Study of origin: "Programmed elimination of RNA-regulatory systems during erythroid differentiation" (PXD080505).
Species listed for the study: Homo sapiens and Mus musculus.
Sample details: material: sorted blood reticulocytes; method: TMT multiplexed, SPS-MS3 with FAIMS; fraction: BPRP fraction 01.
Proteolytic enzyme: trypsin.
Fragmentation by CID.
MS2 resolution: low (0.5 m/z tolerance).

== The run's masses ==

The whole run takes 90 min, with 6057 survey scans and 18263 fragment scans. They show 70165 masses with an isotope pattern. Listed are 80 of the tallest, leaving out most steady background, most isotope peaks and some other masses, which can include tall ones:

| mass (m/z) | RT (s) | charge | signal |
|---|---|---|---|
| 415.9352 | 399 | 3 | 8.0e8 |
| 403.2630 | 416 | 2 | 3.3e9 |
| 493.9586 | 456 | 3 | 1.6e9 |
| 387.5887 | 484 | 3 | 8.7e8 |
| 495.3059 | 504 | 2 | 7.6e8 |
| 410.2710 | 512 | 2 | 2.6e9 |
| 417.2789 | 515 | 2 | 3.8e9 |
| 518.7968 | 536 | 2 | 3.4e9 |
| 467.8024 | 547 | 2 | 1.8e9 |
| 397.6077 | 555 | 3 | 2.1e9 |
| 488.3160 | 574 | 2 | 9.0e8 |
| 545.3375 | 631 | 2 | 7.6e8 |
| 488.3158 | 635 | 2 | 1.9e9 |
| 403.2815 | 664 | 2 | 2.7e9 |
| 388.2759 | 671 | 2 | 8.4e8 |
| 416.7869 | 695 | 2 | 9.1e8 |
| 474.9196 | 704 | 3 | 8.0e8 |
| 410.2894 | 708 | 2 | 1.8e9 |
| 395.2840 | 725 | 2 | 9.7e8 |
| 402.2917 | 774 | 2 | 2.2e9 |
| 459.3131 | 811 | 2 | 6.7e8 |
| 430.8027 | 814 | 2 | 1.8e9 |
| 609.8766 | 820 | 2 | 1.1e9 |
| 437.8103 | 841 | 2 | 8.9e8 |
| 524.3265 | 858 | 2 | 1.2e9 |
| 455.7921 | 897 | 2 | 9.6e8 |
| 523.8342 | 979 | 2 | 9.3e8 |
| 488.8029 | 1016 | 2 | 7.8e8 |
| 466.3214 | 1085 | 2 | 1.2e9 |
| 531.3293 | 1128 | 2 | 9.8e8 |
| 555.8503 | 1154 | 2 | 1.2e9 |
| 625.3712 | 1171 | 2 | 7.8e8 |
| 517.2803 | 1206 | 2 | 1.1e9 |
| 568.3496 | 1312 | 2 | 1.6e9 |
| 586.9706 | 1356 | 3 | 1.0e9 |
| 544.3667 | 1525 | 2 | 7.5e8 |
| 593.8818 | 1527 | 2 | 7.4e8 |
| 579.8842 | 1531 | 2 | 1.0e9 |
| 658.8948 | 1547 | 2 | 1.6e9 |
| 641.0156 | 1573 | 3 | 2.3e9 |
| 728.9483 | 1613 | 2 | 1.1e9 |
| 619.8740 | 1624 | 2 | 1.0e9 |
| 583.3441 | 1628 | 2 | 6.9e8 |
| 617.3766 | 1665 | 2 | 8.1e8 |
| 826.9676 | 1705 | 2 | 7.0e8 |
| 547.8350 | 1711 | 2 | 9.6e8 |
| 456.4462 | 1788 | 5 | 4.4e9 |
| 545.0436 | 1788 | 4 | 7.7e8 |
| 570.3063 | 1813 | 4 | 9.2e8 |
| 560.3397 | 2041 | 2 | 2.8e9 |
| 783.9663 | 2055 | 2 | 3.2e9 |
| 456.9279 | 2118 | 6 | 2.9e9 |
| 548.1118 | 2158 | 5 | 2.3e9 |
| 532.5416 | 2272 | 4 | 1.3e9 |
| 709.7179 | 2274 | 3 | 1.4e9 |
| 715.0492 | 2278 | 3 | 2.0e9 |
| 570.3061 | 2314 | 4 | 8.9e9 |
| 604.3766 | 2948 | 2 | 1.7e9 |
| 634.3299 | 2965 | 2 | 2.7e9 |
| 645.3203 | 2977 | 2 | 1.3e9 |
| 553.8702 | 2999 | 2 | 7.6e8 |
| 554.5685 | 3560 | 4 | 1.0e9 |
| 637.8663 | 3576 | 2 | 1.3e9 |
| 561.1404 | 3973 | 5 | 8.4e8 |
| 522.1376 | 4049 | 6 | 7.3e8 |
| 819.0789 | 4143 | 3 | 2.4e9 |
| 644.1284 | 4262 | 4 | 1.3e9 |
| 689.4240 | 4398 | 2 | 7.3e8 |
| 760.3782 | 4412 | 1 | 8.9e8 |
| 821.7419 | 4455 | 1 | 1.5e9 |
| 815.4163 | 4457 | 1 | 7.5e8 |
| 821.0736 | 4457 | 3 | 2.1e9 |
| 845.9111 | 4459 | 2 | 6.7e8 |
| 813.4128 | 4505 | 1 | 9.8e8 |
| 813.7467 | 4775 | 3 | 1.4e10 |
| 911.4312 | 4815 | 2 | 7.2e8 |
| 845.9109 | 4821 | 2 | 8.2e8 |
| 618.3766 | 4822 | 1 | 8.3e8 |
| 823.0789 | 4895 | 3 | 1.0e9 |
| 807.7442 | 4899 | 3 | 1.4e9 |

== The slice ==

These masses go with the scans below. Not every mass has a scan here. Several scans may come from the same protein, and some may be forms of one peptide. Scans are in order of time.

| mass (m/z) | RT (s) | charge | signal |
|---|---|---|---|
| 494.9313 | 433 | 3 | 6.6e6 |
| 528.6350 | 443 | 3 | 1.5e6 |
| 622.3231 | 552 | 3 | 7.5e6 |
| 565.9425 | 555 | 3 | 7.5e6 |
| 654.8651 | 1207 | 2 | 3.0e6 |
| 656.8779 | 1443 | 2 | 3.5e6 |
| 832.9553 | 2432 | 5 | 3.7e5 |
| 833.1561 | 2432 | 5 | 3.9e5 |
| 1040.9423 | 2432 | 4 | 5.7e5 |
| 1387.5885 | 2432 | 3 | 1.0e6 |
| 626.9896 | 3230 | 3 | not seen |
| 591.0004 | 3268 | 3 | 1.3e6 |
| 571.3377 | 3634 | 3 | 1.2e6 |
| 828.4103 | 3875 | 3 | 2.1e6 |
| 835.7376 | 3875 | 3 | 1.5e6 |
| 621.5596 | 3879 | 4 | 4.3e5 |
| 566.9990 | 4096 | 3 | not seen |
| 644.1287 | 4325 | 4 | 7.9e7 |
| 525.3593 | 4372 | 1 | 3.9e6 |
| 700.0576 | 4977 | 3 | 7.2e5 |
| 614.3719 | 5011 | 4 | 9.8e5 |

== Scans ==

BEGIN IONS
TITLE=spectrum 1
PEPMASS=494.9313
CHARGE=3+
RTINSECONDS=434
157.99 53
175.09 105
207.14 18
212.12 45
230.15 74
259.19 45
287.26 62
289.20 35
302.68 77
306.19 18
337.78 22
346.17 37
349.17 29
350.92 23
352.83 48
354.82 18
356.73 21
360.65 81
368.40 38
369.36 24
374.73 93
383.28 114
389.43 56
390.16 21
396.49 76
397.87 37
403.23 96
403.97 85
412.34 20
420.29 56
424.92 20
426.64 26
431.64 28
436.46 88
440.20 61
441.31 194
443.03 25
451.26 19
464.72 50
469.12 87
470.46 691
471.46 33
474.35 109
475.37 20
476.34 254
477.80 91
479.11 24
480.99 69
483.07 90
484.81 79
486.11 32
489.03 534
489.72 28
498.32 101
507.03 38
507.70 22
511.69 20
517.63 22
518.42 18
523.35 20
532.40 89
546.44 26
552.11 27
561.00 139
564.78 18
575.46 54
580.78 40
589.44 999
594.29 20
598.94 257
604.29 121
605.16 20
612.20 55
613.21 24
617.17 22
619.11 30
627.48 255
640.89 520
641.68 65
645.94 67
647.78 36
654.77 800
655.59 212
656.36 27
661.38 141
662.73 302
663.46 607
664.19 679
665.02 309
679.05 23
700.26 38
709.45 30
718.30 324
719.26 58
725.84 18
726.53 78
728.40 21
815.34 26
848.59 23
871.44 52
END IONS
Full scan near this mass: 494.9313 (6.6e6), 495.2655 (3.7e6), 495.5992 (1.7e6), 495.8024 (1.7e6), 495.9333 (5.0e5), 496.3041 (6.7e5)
Peak identities:
  175.09 y1
  306.19 y2
  420.29 y4
  604.29 y6
  661.38 y7
  718.30 y8
  598.94 y13++
  287.26 b1
  441.31 b3
  498.32 b4
  383.28 b6++
  532.40 b10++
  561.00 b11++
  589.44 b12++
  654.77 b13++
  259.19 a1
  605.16 y6 M+1
  719.26 y8 M+1
Candidate peptides:
  [TMT6plex]-GPGGPR[Methyl]GGPSGGMR 90%
Source protein: Ras GTPase-activating protein-binding protein 1 (G3bp1, P97855)

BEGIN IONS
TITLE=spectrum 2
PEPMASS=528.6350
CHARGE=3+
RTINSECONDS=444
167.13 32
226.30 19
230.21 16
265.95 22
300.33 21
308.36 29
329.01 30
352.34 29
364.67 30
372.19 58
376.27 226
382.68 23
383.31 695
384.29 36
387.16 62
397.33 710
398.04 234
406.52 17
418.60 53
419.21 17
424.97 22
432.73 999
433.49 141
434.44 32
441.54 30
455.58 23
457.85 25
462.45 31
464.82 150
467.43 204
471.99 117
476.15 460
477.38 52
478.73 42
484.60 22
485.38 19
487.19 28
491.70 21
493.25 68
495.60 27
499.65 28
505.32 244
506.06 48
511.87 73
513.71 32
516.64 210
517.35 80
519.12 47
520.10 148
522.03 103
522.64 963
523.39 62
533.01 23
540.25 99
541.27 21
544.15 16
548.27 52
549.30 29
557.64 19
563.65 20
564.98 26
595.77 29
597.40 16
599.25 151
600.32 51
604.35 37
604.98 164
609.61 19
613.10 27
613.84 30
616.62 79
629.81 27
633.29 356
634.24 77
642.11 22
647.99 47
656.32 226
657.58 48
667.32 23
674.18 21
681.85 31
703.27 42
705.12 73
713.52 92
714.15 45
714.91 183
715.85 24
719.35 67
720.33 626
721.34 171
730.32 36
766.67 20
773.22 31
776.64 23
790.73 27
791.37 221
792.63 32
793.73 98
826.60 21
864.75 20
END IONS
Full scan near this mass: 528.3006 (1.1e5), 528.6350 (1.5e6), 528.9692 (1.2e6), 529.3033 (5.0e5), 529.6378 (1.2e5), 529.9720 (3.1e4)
Peak identities:
  376.27 y1
  505.32 y2
  633.29 y3
  720.33 y4
  791.37 y5
  464.82 y6++
  372.19 b2
  599.25 b4
  656.32 b5
  397.33 b6++
  432.73 b7++
  476.15 b8++
  540.25 b9++
  604.98 b10++
  487.19 y2-H2O
  467.43 b8-H2O++
  522.64 prec-H2O+++
  600.32 b4 M+1
  634.24 y3 M+1
  721.34 y4 M+1
Candidate peptides:
  [TMT6plex]-AAVQGHASQEK[TMT6plex] 99%
Source protein: Talin-1 (Tln1, P26039)

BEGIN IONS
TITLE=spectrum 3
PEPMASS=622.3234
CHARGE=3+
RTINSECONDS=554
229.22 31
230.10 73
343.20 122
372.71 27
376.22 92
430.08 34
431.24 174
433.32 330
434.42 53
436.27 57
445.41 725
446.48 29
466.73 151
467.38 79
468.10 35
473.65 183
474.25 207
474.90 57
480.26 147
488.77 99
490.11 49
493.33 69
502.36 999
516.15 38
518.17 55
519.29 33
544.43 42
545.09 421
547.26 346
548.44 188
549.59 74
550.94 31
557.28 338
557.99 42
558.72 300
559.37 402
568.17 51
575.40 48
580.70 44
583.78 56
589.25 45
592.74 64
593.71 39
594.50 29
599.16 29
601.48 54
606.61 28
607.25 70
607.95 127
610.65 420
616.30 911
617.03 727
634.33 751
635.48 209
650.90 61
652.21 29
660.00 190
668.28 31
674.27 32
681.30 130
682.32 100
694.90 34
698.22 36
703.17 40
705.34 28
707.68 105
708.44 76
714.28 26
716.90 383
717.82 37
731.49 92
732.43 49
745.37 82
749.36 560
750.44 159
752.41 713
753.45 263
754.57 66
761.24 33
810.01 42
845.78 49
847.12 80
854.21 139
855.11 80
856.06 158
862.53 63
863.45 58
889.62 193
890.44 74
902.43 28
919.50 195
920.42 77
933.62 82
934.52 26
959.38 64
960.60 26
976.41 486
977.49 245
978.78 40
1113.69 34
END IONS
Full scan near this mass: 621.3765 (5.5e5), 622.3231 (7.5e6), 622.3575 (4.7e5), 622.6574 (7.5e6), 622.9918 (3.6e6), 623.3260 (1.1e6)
Peak identities:
  376.22 y1
  433.32 y2
  547.26 y3
  634.33 y4
  749.36 y5
  862.53 y6
  919.50 y7
  976.41 y8
  488.77 y8++
  1113.69 y9
  557.28 y9++
  431.24 b2
  518.17 b3
  681.30 b4
  752.41 b5
  445.41 b6++
  473.65 b7++
  502.36 b8++
  558.72 b9++
  660.00 b11++
  716.90 b12++
  745.37 b13++
  434.42 y2 M+1
  635.48 y4 M+1
  750.44 y5 M+1
  753.45 b5 M+1
  920.42 y7 M+1
  977.49 y8 M+1
Candidate peptides:
  [TMT6plex]-NSSYAHGGLDSNGK[TMT6plex] 99%
Source protein: Ras GTPase-activating protein-binding protein 1 (G3bp1, P97855)

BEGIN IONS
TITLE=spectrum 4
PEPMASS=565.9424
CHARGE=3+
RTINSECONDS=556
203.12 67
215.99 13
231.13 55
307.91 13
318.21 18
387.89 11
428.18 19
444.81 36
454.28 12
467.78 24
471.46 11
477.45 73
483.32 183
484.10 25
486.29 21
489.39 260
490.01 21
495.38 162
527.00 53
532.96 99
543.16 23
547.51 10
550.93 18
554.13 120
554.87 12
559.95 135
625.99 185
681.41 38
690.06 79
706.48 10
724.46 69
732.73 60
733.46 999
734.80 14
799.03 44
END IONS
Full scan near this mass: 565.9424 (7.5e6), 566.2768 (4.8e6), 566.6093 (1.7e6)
Peak identities:
  477.45 y2
  444.81 y5++
  495.38 y6++
  625.99 y8++
  690.06 y9++
  733.46 y10++
  489.39 y10+++
  799.03 y11++
  231.13 b2
  486.29 y6-H2O++
  724.46 y10-H2O++
  483.32 y10-H2O+++
  543.16 b5-NH3
  203.12 a2
  532.96 b9-H2O++ or y11+++
Candidate peptides:
  VMSQNFTNC[Carbamidomethyl]HTK[TMT6plex] 99%
Source protein: Ras GTPase-activating protein-binding protein 1 (G3bp1, P97855)

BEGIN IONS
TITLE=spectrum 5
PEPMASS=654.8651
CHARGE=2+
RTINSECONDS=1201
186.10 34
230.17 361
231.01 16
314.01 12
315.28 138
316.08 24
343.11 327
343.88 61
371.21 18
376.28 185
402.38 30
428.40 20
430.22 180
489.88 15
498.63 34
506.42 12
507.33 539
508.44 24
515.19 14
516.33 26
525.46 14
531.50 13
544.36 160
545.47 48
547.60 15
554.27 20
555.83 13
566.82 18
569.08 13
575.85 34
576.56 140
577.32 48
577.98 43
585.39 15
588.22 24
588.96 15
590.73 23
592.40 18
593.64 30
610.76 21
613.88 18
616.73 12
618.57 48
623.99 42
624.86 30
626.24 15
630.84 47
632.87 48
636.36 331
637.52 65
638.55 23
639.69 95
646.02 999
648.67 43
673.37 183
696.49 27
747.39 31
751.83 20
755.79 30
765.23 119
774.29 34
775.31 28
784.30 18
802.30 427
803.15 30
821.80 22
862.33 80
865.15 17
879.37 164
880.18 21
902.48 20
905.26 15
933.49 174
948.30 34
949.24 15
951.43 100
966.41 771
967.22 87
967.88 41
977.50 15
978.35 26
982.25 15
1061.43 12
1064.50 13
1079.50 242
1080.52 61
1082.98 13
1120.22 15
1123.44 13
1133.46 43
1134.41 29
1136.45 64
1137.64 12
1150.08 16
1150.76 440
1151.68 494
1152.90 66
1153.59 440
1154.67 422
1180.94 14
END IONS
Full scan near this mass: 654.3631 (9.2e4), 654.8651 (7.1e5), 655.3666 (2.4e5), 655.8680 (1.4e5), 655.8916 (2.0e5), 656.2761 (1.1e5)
Peak identities:
  376.28 y1
  507.33 y2
  636.36 y3
  765.23 y4
  879.37 y5
  966.41 y6
  343.11 b1
  430.22 b2
  544.36 b3
  673.37 b4
  802.30 b5
  933.49 b6
  747.39 y4-H2O
  862.33 y5-NH3
  315.28 a1
  402.38 a2
  516.33 a3
  646.02 prec-H2O++
  508.44 y2 M+1
  545.47 b3 M+1
  637.52 y3 M+1
  803.15 b5 M+1
  880.18 y5 M+1
  967.22 y6 M+1
Candidate peptides:
  [TMT6plex]-LSNEEMK[TMT6plex] 99%
Source protein: Serine/threonine-protein kinase RIO3 (Riok3, Q9DBU3)

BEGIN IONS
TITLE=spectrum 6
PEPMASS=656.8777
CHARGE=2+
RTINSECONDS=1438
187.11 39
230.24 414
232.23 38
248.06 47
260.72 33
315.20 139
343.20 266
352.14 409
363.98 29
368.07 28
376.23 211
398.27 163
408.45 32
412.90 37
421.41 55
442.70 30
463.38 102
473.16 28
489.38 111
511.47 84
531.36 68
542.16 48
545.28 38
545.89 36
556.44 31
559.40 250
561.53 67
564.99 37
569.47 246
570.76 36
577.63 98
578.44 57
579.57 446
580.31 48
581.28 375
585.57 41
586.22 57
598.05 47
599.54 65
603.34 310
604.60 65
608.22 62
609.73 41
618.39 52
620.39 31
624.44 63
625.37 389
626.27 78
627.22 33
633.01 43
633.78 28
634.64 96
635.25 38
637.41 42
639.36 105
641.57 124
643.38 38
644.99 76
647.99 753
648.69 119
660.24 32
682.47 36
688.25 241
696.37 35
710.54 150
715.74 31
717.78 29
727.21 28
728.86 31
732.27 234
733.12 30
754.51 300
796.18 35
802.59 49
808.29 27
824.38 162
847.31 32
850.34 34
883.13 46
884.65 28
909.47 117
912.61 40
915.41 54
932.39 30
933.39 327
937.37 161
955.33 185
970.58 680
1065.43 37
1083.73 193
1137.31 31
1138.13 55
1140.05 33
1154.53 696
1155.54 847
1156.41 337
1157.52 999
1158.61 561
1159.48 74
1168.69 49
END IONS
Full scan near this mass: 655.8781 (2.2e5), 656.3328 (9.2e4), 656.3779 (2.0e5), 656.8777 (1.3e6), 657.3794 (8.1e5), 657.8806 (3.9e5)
Peak identities:
  376.23 y1
  489.38 y2
  603.34 y3
  732.27 y4
  970.58 y6
  343.20 b1
  581.28 b3
  824.38 b5
  937.37 b6
  315.20 a1
  909.47 a6
  647.99 prec-H2O++
  733.12 y4 M+1
Candidate peptides:
  [TMT6plex]-ISEENIK[TMT6plex] with a sodium ion in place of a proton (+21.982 Da) (unlocalised) 90%
Source protein: AP-2 complex subunit mu (Ap2m1, P84091)

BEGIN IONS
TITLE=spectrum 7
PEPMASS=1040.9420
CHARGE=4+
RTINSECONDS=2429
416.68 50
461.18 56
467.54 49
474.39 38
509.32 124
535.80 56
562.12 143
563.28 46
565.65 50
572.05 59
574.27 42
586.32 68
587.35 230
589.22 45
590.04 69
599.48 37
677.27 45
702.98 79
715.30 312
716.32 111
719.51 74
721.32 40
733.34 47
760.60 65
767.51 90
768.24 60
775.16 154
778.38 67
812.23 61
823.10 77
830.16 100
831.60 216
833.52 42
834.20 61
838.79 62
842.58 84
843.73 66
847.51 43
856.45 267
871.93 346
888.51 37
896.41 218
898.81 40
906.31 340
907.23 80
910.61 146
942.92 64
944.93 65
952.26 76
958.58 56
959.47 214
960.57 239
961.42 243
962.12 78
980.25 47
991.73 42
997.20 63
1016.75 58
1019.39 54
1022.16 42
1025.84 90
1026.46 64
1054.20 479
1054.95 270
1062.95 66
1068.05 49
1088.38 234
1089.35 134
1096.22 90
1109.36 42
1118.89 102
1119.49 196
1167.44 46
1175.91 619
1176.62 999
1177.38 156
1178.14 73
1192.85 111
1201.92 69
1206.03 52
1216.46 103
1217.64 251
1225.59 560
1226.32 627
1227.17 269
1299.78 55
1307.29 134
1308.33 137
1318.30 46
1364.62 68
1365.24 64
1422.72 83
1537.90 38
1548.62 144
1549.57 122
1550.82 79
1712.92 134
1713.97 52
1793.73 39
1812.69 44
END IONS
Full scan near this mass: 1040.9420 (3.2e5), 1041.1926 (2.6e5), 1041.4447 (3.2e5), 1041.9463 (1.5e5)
Peak identities:
  562.12 y3
  831.60 y5
  888.51 y6
  509.32 y7++
  767.51 y11++
  896.41 y13++
  1025.84 y15++
  1054.20 y16++
  1118.89 y17++
  1175.91 y18++
  1225.59 y19++
  1307.29 y20++
  871.93 y20+++
  1364.62 y21++
  474.39 b2
  587.35 b3
  715.30 b4
  959.47 b6
  1088.38 b7
  1548.62 b11
  856.45 b12++
  1793.73 b13-NH3
  563.28 y3 M+1
  716.32 b4 M+1
  1089.35 b7 M+1
  1549.57 b11 M+1
Candidate peptides:
  [TMT6plex]-DEIQDEEDDDDYVDEGEEEEEEEEEGLRGEK[TMT6plex] 99%
Source protein: Acidic leucine-rich nuclear phosphoprotein 32 family member E (Anp32e, P97822)

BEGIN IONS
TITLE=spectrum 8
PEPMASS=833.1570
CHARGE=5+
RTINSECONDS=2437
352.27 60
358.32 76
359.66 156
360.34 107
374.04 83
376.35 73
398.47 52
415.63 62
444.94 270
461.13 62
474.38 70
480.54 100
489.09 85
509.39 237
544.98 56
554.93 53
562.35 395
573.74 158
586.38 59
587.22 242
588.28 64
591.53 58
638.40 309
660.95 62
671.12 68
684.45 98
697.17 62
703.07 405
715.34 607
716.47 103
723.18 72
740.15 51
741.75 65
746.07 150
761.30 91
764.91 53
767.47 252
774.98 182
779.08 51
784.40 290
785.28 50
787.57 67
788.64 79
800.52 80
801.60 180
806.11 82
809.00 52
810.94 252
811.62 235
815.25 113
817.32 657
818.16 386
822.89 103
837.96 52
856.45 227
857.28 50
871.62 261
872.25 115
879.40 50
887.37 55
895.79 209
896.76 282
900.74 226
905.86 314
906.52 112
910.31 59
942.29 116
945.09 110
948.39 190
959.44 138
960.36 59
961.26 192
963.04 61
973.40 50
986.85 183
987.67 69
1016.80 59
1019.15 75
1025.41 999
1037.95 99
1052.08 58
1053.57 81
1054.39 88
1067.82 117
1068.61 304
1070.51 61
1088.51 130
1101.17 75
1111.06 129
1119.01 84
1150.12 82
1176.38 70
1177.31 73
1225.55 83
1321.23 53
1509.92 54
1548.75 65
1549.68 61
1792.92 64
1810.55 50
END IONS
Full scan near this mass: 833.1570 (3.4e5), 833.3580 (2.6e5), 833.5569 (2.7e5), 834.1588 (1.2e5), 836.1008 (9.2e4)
Peak identities:
  376.35 y1
  562.35 y3
  359.66 y4++
  444.94 y6++
  509.39 y7++
  573.74 y8++
  638.40 y9++
  767.47 y11++
  961.26 y14++
  1054.39 y16++
  746.07 y17+++
  784.40 y18+++
  1225.55 y19++
  817.32 y19+++
  948.39 y22+++
  986.85 y23+++
  474.38 b2
  587.22 b3
  715.34 b4
  959.44 b6
  1088.51 b7
  1548.75 b11
  774.98 b11++
  856.45 b12++
  1810.55 b13
  905.86 b13++
  1070.51 b7-H2O
  703.07 y16+++ or y10++
  1025.41 y15++ or y24+++
  588.28 b3 M+1
  716.47 b4 M+1
  960.36 b6 M+1
  1549.68 b11 M+1
Candidate peptides:
  [TMT6plex]-DEIQDEEDDDDYVDEGEEEEEEEEEGLRGEK[TMT6plex] via the M+1 peak 99%
Source protein: Acidic leucine-rich nuclear phosphoprotein 32 family member E (Anp32e, P97822)

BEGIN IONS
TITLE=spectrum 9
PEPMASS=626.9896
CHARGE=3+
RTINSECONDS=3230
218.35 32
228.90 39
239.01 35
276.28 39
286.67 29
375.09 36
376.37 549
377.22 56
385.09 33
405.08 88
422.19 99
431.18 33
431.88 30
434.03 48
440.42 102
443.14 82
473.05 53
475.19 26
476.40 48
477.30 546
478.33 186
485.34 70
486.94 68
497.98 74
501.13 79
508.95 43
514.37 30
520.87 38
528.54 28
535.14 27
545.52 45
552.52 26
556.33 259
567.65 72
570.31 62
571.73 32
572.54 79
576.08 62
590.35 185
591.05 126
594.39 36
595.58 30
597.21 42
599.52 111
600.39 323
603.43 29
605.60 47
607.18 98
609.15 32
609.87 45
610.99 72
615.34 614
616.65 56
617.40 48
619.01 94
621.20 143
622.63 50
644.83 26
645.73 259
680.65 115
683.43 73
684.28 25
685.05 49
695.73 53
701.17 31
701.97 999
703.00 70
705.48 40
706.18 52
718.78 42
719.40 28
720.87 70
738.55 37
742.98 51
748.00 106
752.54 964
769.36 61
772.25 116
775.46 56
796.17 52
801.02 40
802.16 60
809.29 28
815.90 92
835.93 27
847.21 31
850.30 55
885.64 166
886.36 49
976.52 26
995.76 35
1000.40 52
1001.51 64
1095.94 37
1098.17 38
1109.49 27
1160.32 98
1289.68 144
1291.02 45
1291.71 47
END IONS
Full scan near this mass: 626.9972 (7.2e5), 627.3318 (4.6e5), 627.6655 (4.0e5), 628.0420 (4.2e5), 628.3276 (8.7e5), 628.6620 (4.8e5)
Peak identities:
  376.37 y1
  477.30 y2
  590.35 y3
  719.40 y4
  440.42 y5++
  609.15 b3
  772.25 b4
  885.64 b5
  443.14 b5++
  1000.40 b6
  1160.32 b7
  1289.68 b8
  645.73 b8++
  701.97 b9++
  752.54 b10++
  621.20 prec-H2O+++
  377.22 y1 M+1
  478.33 y2 M+1
Candidate peptides:
  [TMT6plex]-YESYLDC[Carbamidomethyl]ELTK[TMT6plex] 99%
Source protein: Phosphatidylinositol 4,5-bisphosphate 3-kinase catalytic subunit delta isoform (Pik3cd, O35904)

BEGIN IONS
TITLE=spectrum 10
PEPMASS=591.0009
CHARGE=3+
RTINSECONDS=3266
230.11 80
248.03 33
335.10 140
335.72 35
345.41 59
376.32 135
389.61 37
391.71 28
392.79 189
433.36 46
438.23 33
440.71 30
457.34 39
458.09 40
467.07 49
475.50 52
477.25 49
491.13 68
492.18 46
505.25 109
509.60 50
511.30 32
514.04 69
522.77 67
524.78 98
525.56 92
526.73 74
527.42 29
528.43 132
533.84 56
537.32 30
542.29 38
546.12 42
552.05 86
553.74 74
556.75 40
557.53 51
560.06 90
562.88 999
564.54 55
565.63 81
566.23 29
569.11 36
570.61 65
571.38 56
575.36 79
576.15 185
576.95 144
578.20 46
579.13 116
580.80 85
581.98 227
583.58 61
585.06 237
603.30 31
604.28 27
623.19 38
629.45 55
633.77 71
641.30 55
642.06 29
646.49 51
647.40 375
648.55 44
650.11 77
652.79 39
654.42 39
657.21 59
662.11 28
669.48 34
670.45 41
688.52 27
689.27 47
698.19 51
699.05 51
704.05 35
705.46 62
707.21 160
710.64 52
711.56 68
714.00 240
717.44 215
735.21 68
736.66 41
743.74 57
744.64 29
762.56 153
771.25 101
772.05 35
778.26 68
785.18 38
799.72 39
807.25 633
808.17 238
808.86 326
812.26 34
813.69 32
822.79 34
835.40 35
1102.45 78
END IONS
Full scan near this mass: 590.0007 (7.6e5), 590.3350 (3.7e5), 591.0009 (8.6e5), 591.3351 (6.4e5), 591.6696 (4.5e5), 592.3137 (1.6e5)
Peak identities: none made
Candidate peptides: unidentified

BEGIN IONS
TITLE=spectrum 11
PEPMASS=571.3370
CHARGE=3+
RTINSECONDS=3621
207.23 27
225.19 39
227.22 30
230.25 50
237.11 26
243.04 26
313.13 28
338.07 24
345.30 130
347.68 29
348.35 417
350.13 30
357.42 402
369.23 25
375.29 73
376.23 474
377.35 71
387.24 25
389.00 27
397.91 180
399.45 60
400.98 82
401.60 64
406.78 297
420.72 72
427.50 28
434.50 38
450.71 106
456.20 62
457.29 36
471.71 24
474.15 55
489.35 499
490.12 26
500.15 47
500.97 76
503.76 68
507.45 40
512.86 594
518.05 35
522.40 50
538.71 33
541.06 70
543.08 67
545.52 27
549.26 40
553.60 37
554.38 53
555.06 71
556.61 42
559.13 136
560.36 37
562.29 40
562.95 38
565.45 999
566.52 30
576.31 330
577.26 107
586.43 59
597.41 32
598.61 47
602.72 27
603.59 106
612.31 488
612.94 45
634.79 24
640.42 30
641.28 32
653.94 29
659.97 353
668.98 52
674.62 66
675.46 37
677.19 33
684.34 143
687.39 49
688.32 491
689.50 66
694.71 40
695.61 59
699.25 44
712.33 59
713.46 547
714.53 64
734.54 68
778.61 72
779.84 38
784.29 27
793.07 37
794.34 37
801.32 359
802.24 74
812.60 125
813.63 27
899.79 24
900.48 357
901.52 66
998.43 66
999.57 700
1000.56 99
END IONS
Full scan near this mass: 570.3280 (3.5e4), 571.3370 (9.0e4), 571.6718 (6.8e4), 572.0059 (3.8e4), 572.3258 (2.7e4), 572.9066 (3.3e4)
Peak identities:
  376.23 y1
  489.35 y2
  576.31 y3
  713.46 y4
  357.42 y4++
  812.60 y5
  406.78 y5++
  512.86 y7++
  684.34 y10++
  345.30 b1
  474.15 b2
  688.32 b4
  801.32 b5
  400.98 b5++
  900.48 b6
  450.71 b6++
  999.57 b7
  612.31 b9++
  397.91 y5-H2O++
  603.59 b9-H2O++
  659.97 b10-H2O++
  565.45 prec-H2O+++
  377.35 y1 M+1
  577.26 y3 M+1
  689.50 b4 M+1
  714.53 y4 M+1
  802.24 b5 M+1
  813.63 y5 M+1
  901.52 b6 M+1
  1000.56 b7 M+1
Candidate peptides:
  [TMT6plex]-N[Deamidated]EVDLVVHSLK[TMT6plex] 99%
Source protein: Porphobilinogen deaminase (Hmbs, P22907)

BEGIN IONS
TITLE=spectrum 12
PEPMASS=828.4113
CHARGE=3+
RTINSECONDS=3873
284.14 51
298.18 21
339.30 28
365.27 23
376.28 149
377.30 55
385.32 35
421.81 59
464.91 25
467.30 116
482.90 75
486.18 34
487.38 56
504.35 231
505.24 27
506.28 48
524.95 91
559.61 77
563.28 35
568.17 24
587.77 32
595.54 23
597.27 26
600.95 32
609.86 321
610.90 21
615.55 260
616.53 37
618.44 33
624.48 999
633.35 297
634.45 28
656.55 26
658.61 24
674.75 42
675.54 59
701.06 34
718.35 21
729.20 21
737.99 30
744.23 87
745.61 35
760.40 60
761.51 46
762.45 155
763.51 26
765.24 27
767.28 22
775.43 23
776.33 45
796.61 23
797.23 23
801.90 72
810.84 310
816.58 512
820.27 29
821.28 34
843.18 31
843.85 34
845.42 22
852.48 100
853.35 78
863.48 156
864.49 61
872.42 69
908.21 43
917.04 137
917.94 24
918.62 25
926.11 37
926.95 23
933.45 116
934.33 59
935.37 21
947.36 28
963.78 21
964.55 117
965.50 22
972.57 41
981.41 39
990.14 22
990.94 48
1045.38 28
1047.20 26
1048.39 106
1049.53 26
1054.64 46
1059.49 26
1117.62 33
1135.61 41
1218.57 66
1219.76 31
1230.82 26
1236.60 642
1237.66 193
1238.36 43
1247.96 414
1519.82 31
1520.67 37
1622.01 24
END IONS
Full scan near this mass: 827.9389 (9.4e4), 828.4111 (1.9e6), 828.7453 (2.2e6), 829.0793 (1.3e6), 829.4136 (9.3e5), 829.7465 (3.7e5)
Peak identities:
  376.28 y1
  504.35 y2
  633.35 y3
  762.45 y4
  863.48 y5
  964.55 y6
  624.48 y8++
  718.35 y10++
  506.28 b2
  563.28 b3
  933.45 b6
  467.30 b6++
  1048.39 b7
  524.95 b7++
  1135.61 b8
  1236.60 b9
  1519.82 b11
  760.40 b11++
  810.84 b12++
  615.55 y8-H2O++
  1218.57 b9-H2O
  609.86 b9-H2O++
  852.48 b13-H2O++
  917.04 b14-H2O++
  505.24 y2 M+1
  634.45 y3 M+1
  763.51 y4 M+1
  864.49 y5 M+1
  934.33 b6 M+1
  965.50 y6 M+1
  1049.53 b7 M+1
  1219.76 b9-H2O M+1
  1237.66 b9 M+1
Candidate peptides:
  [TMT6plex]-FEGPC[Carbamidomethyl]IDSTPWTTEEQK[TMT6plex] 99%
Source protein: DnaJ homolog subfamily C member 2 (Dnajc2, P54103)

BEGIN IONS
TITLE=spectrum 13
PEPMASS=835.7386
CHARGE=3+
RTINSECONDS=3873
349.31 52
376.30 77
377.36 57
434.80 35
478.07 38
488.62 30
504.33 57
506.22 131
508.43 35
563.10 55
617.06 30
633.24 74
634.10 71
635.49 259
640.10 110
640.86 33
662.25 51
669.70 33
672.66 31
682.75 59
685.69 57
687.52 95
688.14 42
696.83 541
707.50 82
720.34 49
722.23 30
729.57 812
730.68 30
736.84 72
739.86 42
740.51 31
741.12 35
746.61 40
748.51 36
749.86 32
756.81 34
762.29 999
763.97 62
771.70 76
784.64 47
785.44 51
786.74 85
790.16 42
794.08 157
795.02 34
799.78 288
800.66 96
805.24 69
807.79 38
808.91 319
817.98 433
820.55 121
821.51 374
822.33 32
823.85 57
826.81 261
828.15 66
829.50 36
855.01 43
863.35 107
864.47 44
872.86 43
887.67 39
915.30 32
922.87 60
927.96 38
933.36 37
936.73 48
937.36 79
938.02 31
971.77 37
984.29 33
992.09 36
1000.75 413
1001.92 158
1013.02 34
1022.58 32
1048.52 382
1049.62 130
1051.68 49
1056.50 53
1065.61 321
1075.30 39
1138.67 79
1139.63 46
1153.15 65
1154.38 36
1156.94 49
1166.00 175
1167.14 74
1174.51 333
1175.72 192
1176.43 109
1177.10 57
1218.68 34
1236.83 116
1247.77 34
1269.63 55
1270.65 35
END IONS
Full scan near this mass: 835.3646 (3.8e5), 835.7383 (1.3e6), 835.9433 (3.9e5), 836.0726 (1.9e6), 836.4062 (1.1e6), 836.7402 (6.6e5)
Peak identities: none made
Candidate peptides: no confident match

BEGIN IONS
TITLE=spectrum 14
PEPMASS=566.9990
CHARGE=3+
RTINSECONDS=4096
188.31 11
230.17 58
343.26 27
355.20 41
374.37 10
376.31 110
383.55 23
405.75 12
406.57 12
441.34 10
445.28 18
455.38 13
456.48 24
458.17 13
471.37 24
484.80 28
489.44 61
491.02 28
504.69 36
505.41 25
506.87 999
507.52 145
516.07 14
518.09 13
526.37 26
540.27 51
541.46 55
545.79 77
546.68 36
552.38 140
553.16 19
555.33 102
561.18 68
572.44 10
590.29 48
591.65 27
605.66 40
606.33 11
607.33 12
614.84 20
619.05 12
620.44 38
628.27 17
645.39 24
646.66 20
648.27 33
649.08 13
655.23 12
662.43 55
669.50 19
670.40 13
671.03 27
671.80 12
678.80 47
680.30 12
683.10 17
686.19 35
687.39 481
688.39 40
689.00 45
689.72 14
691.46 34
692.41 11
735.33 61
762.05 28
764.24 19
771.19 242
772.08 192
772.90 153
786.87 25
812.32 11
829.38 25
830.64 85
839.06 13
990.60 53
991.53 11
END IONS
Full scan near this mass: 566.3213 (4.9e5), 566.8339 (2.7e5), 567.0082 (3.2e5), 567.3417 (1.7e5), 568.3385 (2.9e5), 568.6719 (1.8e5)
Peak identities: none made
Candidate peptides: none found

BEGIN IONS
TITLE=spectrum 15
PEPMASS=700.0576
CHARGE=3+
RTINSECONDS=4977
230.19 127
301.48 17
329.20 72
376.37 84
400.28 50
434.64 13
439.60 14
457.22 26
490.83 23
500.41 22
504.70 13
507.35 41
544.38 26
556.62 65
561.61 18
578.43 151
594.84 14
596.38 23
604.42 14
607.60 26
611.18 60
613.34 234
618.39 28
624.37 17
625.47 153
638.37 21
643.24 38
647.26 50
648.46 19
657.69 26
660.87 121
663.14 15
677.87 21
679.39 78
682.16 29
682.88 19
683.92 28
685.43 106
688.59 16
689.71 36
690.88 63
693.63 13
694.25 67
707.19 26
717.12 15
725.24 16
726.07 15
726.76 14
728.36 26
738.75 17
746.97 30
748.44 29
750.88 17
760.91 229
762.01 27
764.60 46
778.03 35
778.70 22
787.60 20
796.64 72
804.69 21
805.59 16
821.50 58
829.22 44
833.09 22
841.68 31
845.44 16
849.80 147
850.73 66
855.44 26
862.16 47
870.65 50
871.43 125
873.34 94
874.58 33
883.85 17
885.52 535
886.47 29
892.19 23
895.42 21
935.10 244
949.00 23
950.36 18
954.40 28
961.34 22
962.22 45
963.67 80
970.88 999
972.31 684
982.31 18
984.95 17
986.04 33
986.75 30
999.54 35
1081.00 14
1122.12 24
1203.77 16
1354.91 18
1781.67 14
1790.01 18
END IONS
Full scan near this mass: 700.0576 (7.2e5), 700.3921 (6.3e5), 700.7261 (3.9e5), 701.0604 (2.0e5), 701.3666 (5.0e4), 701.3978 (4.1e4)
Peak identities: none made
Candidate peptides: unassigned

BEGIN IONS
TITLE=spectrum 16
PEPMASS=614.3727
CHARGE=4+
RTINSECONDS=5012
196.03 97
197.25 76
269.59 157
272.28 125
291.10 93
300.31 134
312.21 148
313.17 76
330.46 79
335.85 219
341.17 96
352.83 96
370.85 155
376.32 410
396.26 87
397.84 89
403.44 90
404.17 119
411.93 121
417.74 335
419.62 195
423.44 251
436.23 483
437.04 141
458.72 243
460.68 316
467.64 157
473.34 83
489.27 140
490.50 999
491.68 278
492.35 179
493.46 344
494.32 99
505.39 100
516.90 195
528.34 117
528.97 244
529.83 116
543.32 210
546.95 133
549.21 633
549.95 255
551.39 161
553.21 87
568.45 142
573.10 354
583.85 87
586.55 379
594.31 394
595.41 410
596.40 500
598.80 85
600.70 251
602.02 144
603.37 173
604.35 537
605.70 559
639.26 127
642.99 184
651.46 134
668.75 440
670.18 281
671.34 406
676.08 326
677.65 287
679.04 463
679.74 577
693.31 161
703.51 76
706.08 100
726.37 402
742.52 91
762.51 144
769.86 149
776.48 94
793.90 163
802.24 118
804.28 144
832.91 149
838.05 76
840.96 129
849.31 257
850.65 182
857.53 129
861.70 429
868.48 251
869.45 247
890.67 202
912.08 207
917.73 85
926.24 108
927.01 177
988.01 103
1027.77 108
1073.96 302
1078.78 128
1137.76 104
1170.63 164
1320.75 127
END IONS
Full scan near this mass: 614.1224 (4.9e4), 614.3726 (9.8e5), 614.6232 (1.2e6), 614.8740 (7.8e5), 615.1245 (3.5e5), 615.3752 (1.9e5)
Peak identities:
  376.32 y1
  490.50 y2
  603.37 y3
  679.74 y11++
  857.53 y14++
  473.34 y2-NH3
  917.73 b17-H2O++
  330.46 a2
  491.68 y2 M+1
Candidate peptides:
  [TMT6plex]-GAQLAAENLGISLASLLLNK[TMT6plex] 90%
Source protein: Porphobilinogen deaminase (Hmbs, P22907)

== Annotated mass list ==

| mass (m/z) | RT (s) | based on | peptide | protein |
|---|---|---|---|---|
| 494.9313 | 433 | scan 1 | [TMT6plex]-GPGGPR[Methyl]GGPSGGMR | G3bp1 |
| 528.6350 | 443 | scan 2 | [TMT6plex]-AAVQGHASQEK[TMT6plex] | Tln1 |
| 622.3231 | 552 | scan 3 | [TMT6plex]-NSSYAHGGLDSNGK[TMT6plex] | G3bp1 |
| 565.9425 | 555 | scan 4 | VMSQNFTNC[Carbamidomethyl]HTK[TMT6plex] | G3bp1 |
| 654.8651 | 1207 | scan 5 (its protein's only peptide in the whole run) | [TMT6plex]-LSNEEMK[TMT6plex] | Riok3 (rests on one peptide) |
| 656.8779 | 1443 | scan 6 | [TMT6plex]-ISEENIK[TMT6plex] + a sodium ion in place of a proton (+21.982 Da) (site open) | Ap2m1 |
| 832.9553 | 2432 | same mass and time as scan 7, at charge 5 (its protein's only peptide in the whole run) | [TMT6plex]-DEIQDEEDDDDYVDEGEEEEEEEEEGLRGEK[TMT6plex] | Anp32e (rests on one peptide) |
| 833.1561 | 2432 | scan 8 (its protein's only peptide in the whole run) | [TMT6plex]-DEIQDEEDDDDYVDEGEEEEEEEEEGLRGEK[TMT6plex] via the M+1 peak | Anp32e (rests on one peptide) |
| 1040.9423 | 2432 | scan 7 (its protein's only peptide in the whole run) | [TMT6plex]-DEIQDEEDDDDYVDEGEEEEEEEEEGLRGEK[TMT6plex] | Anp32e (rests on one peptide) |
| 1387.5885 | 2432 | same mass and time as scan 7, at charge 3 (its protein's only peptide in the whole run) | [TMT6plex]-DEIQDEEDDDDYVDEGEEEEEEEEEGLRGEK[TMT6plex] | Anp32e (rests on one peptide) |
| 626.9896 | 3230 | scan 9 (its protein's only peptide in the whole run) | [TMT6plex]-YESYLDC[Carbamidomethyl]ELTK[TMT6plex] | Pik3cd (rests on one peptide) |
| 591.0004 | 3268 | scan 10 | not assigned | - |
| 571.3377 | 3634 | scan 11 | [TMT6plex]-N[Deamidated]EVDLVVHSLK[TMT6plex] | Hmbs |
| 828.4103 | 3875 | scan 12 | [TMT6plex]-FEGPC[Carbamidomethyl]IDSTPWTTEEQK[TMT6plex] | Dnajc2 |
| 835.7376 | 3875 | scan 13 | not assigned | - |
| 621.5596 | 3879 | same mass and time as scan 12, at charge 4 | [TMT6plex]-FEGPC[Carbamidomethyl]IDSTPWTTEEQK[TMT6plex] | Dnajc2 |
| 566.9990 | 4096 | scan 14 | not assigned | - |
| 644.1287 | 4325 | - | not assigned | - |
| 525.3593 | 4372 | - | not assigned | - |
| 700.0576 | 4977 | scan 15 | not assigned | - |
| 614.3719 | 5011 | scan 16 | [TMT6plex]-GAQLAAENLGISLASLLLNK[TMT6plex] | Hmbs |

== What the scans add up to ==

- Scans 1, 3 and 4: 3 peptides of Ras GTPase-activating protein-binding protein 1 (G3bp1, P97855). These scans cover residues 37-50, 65-76 and 428-441 of its 465 residues.
- Scans 11 and 16: 2 peptides of Porphobilinogen deaminase (Hmbs, P22907). These scans cover residues 88-98 and 326-345 of its 361 residues.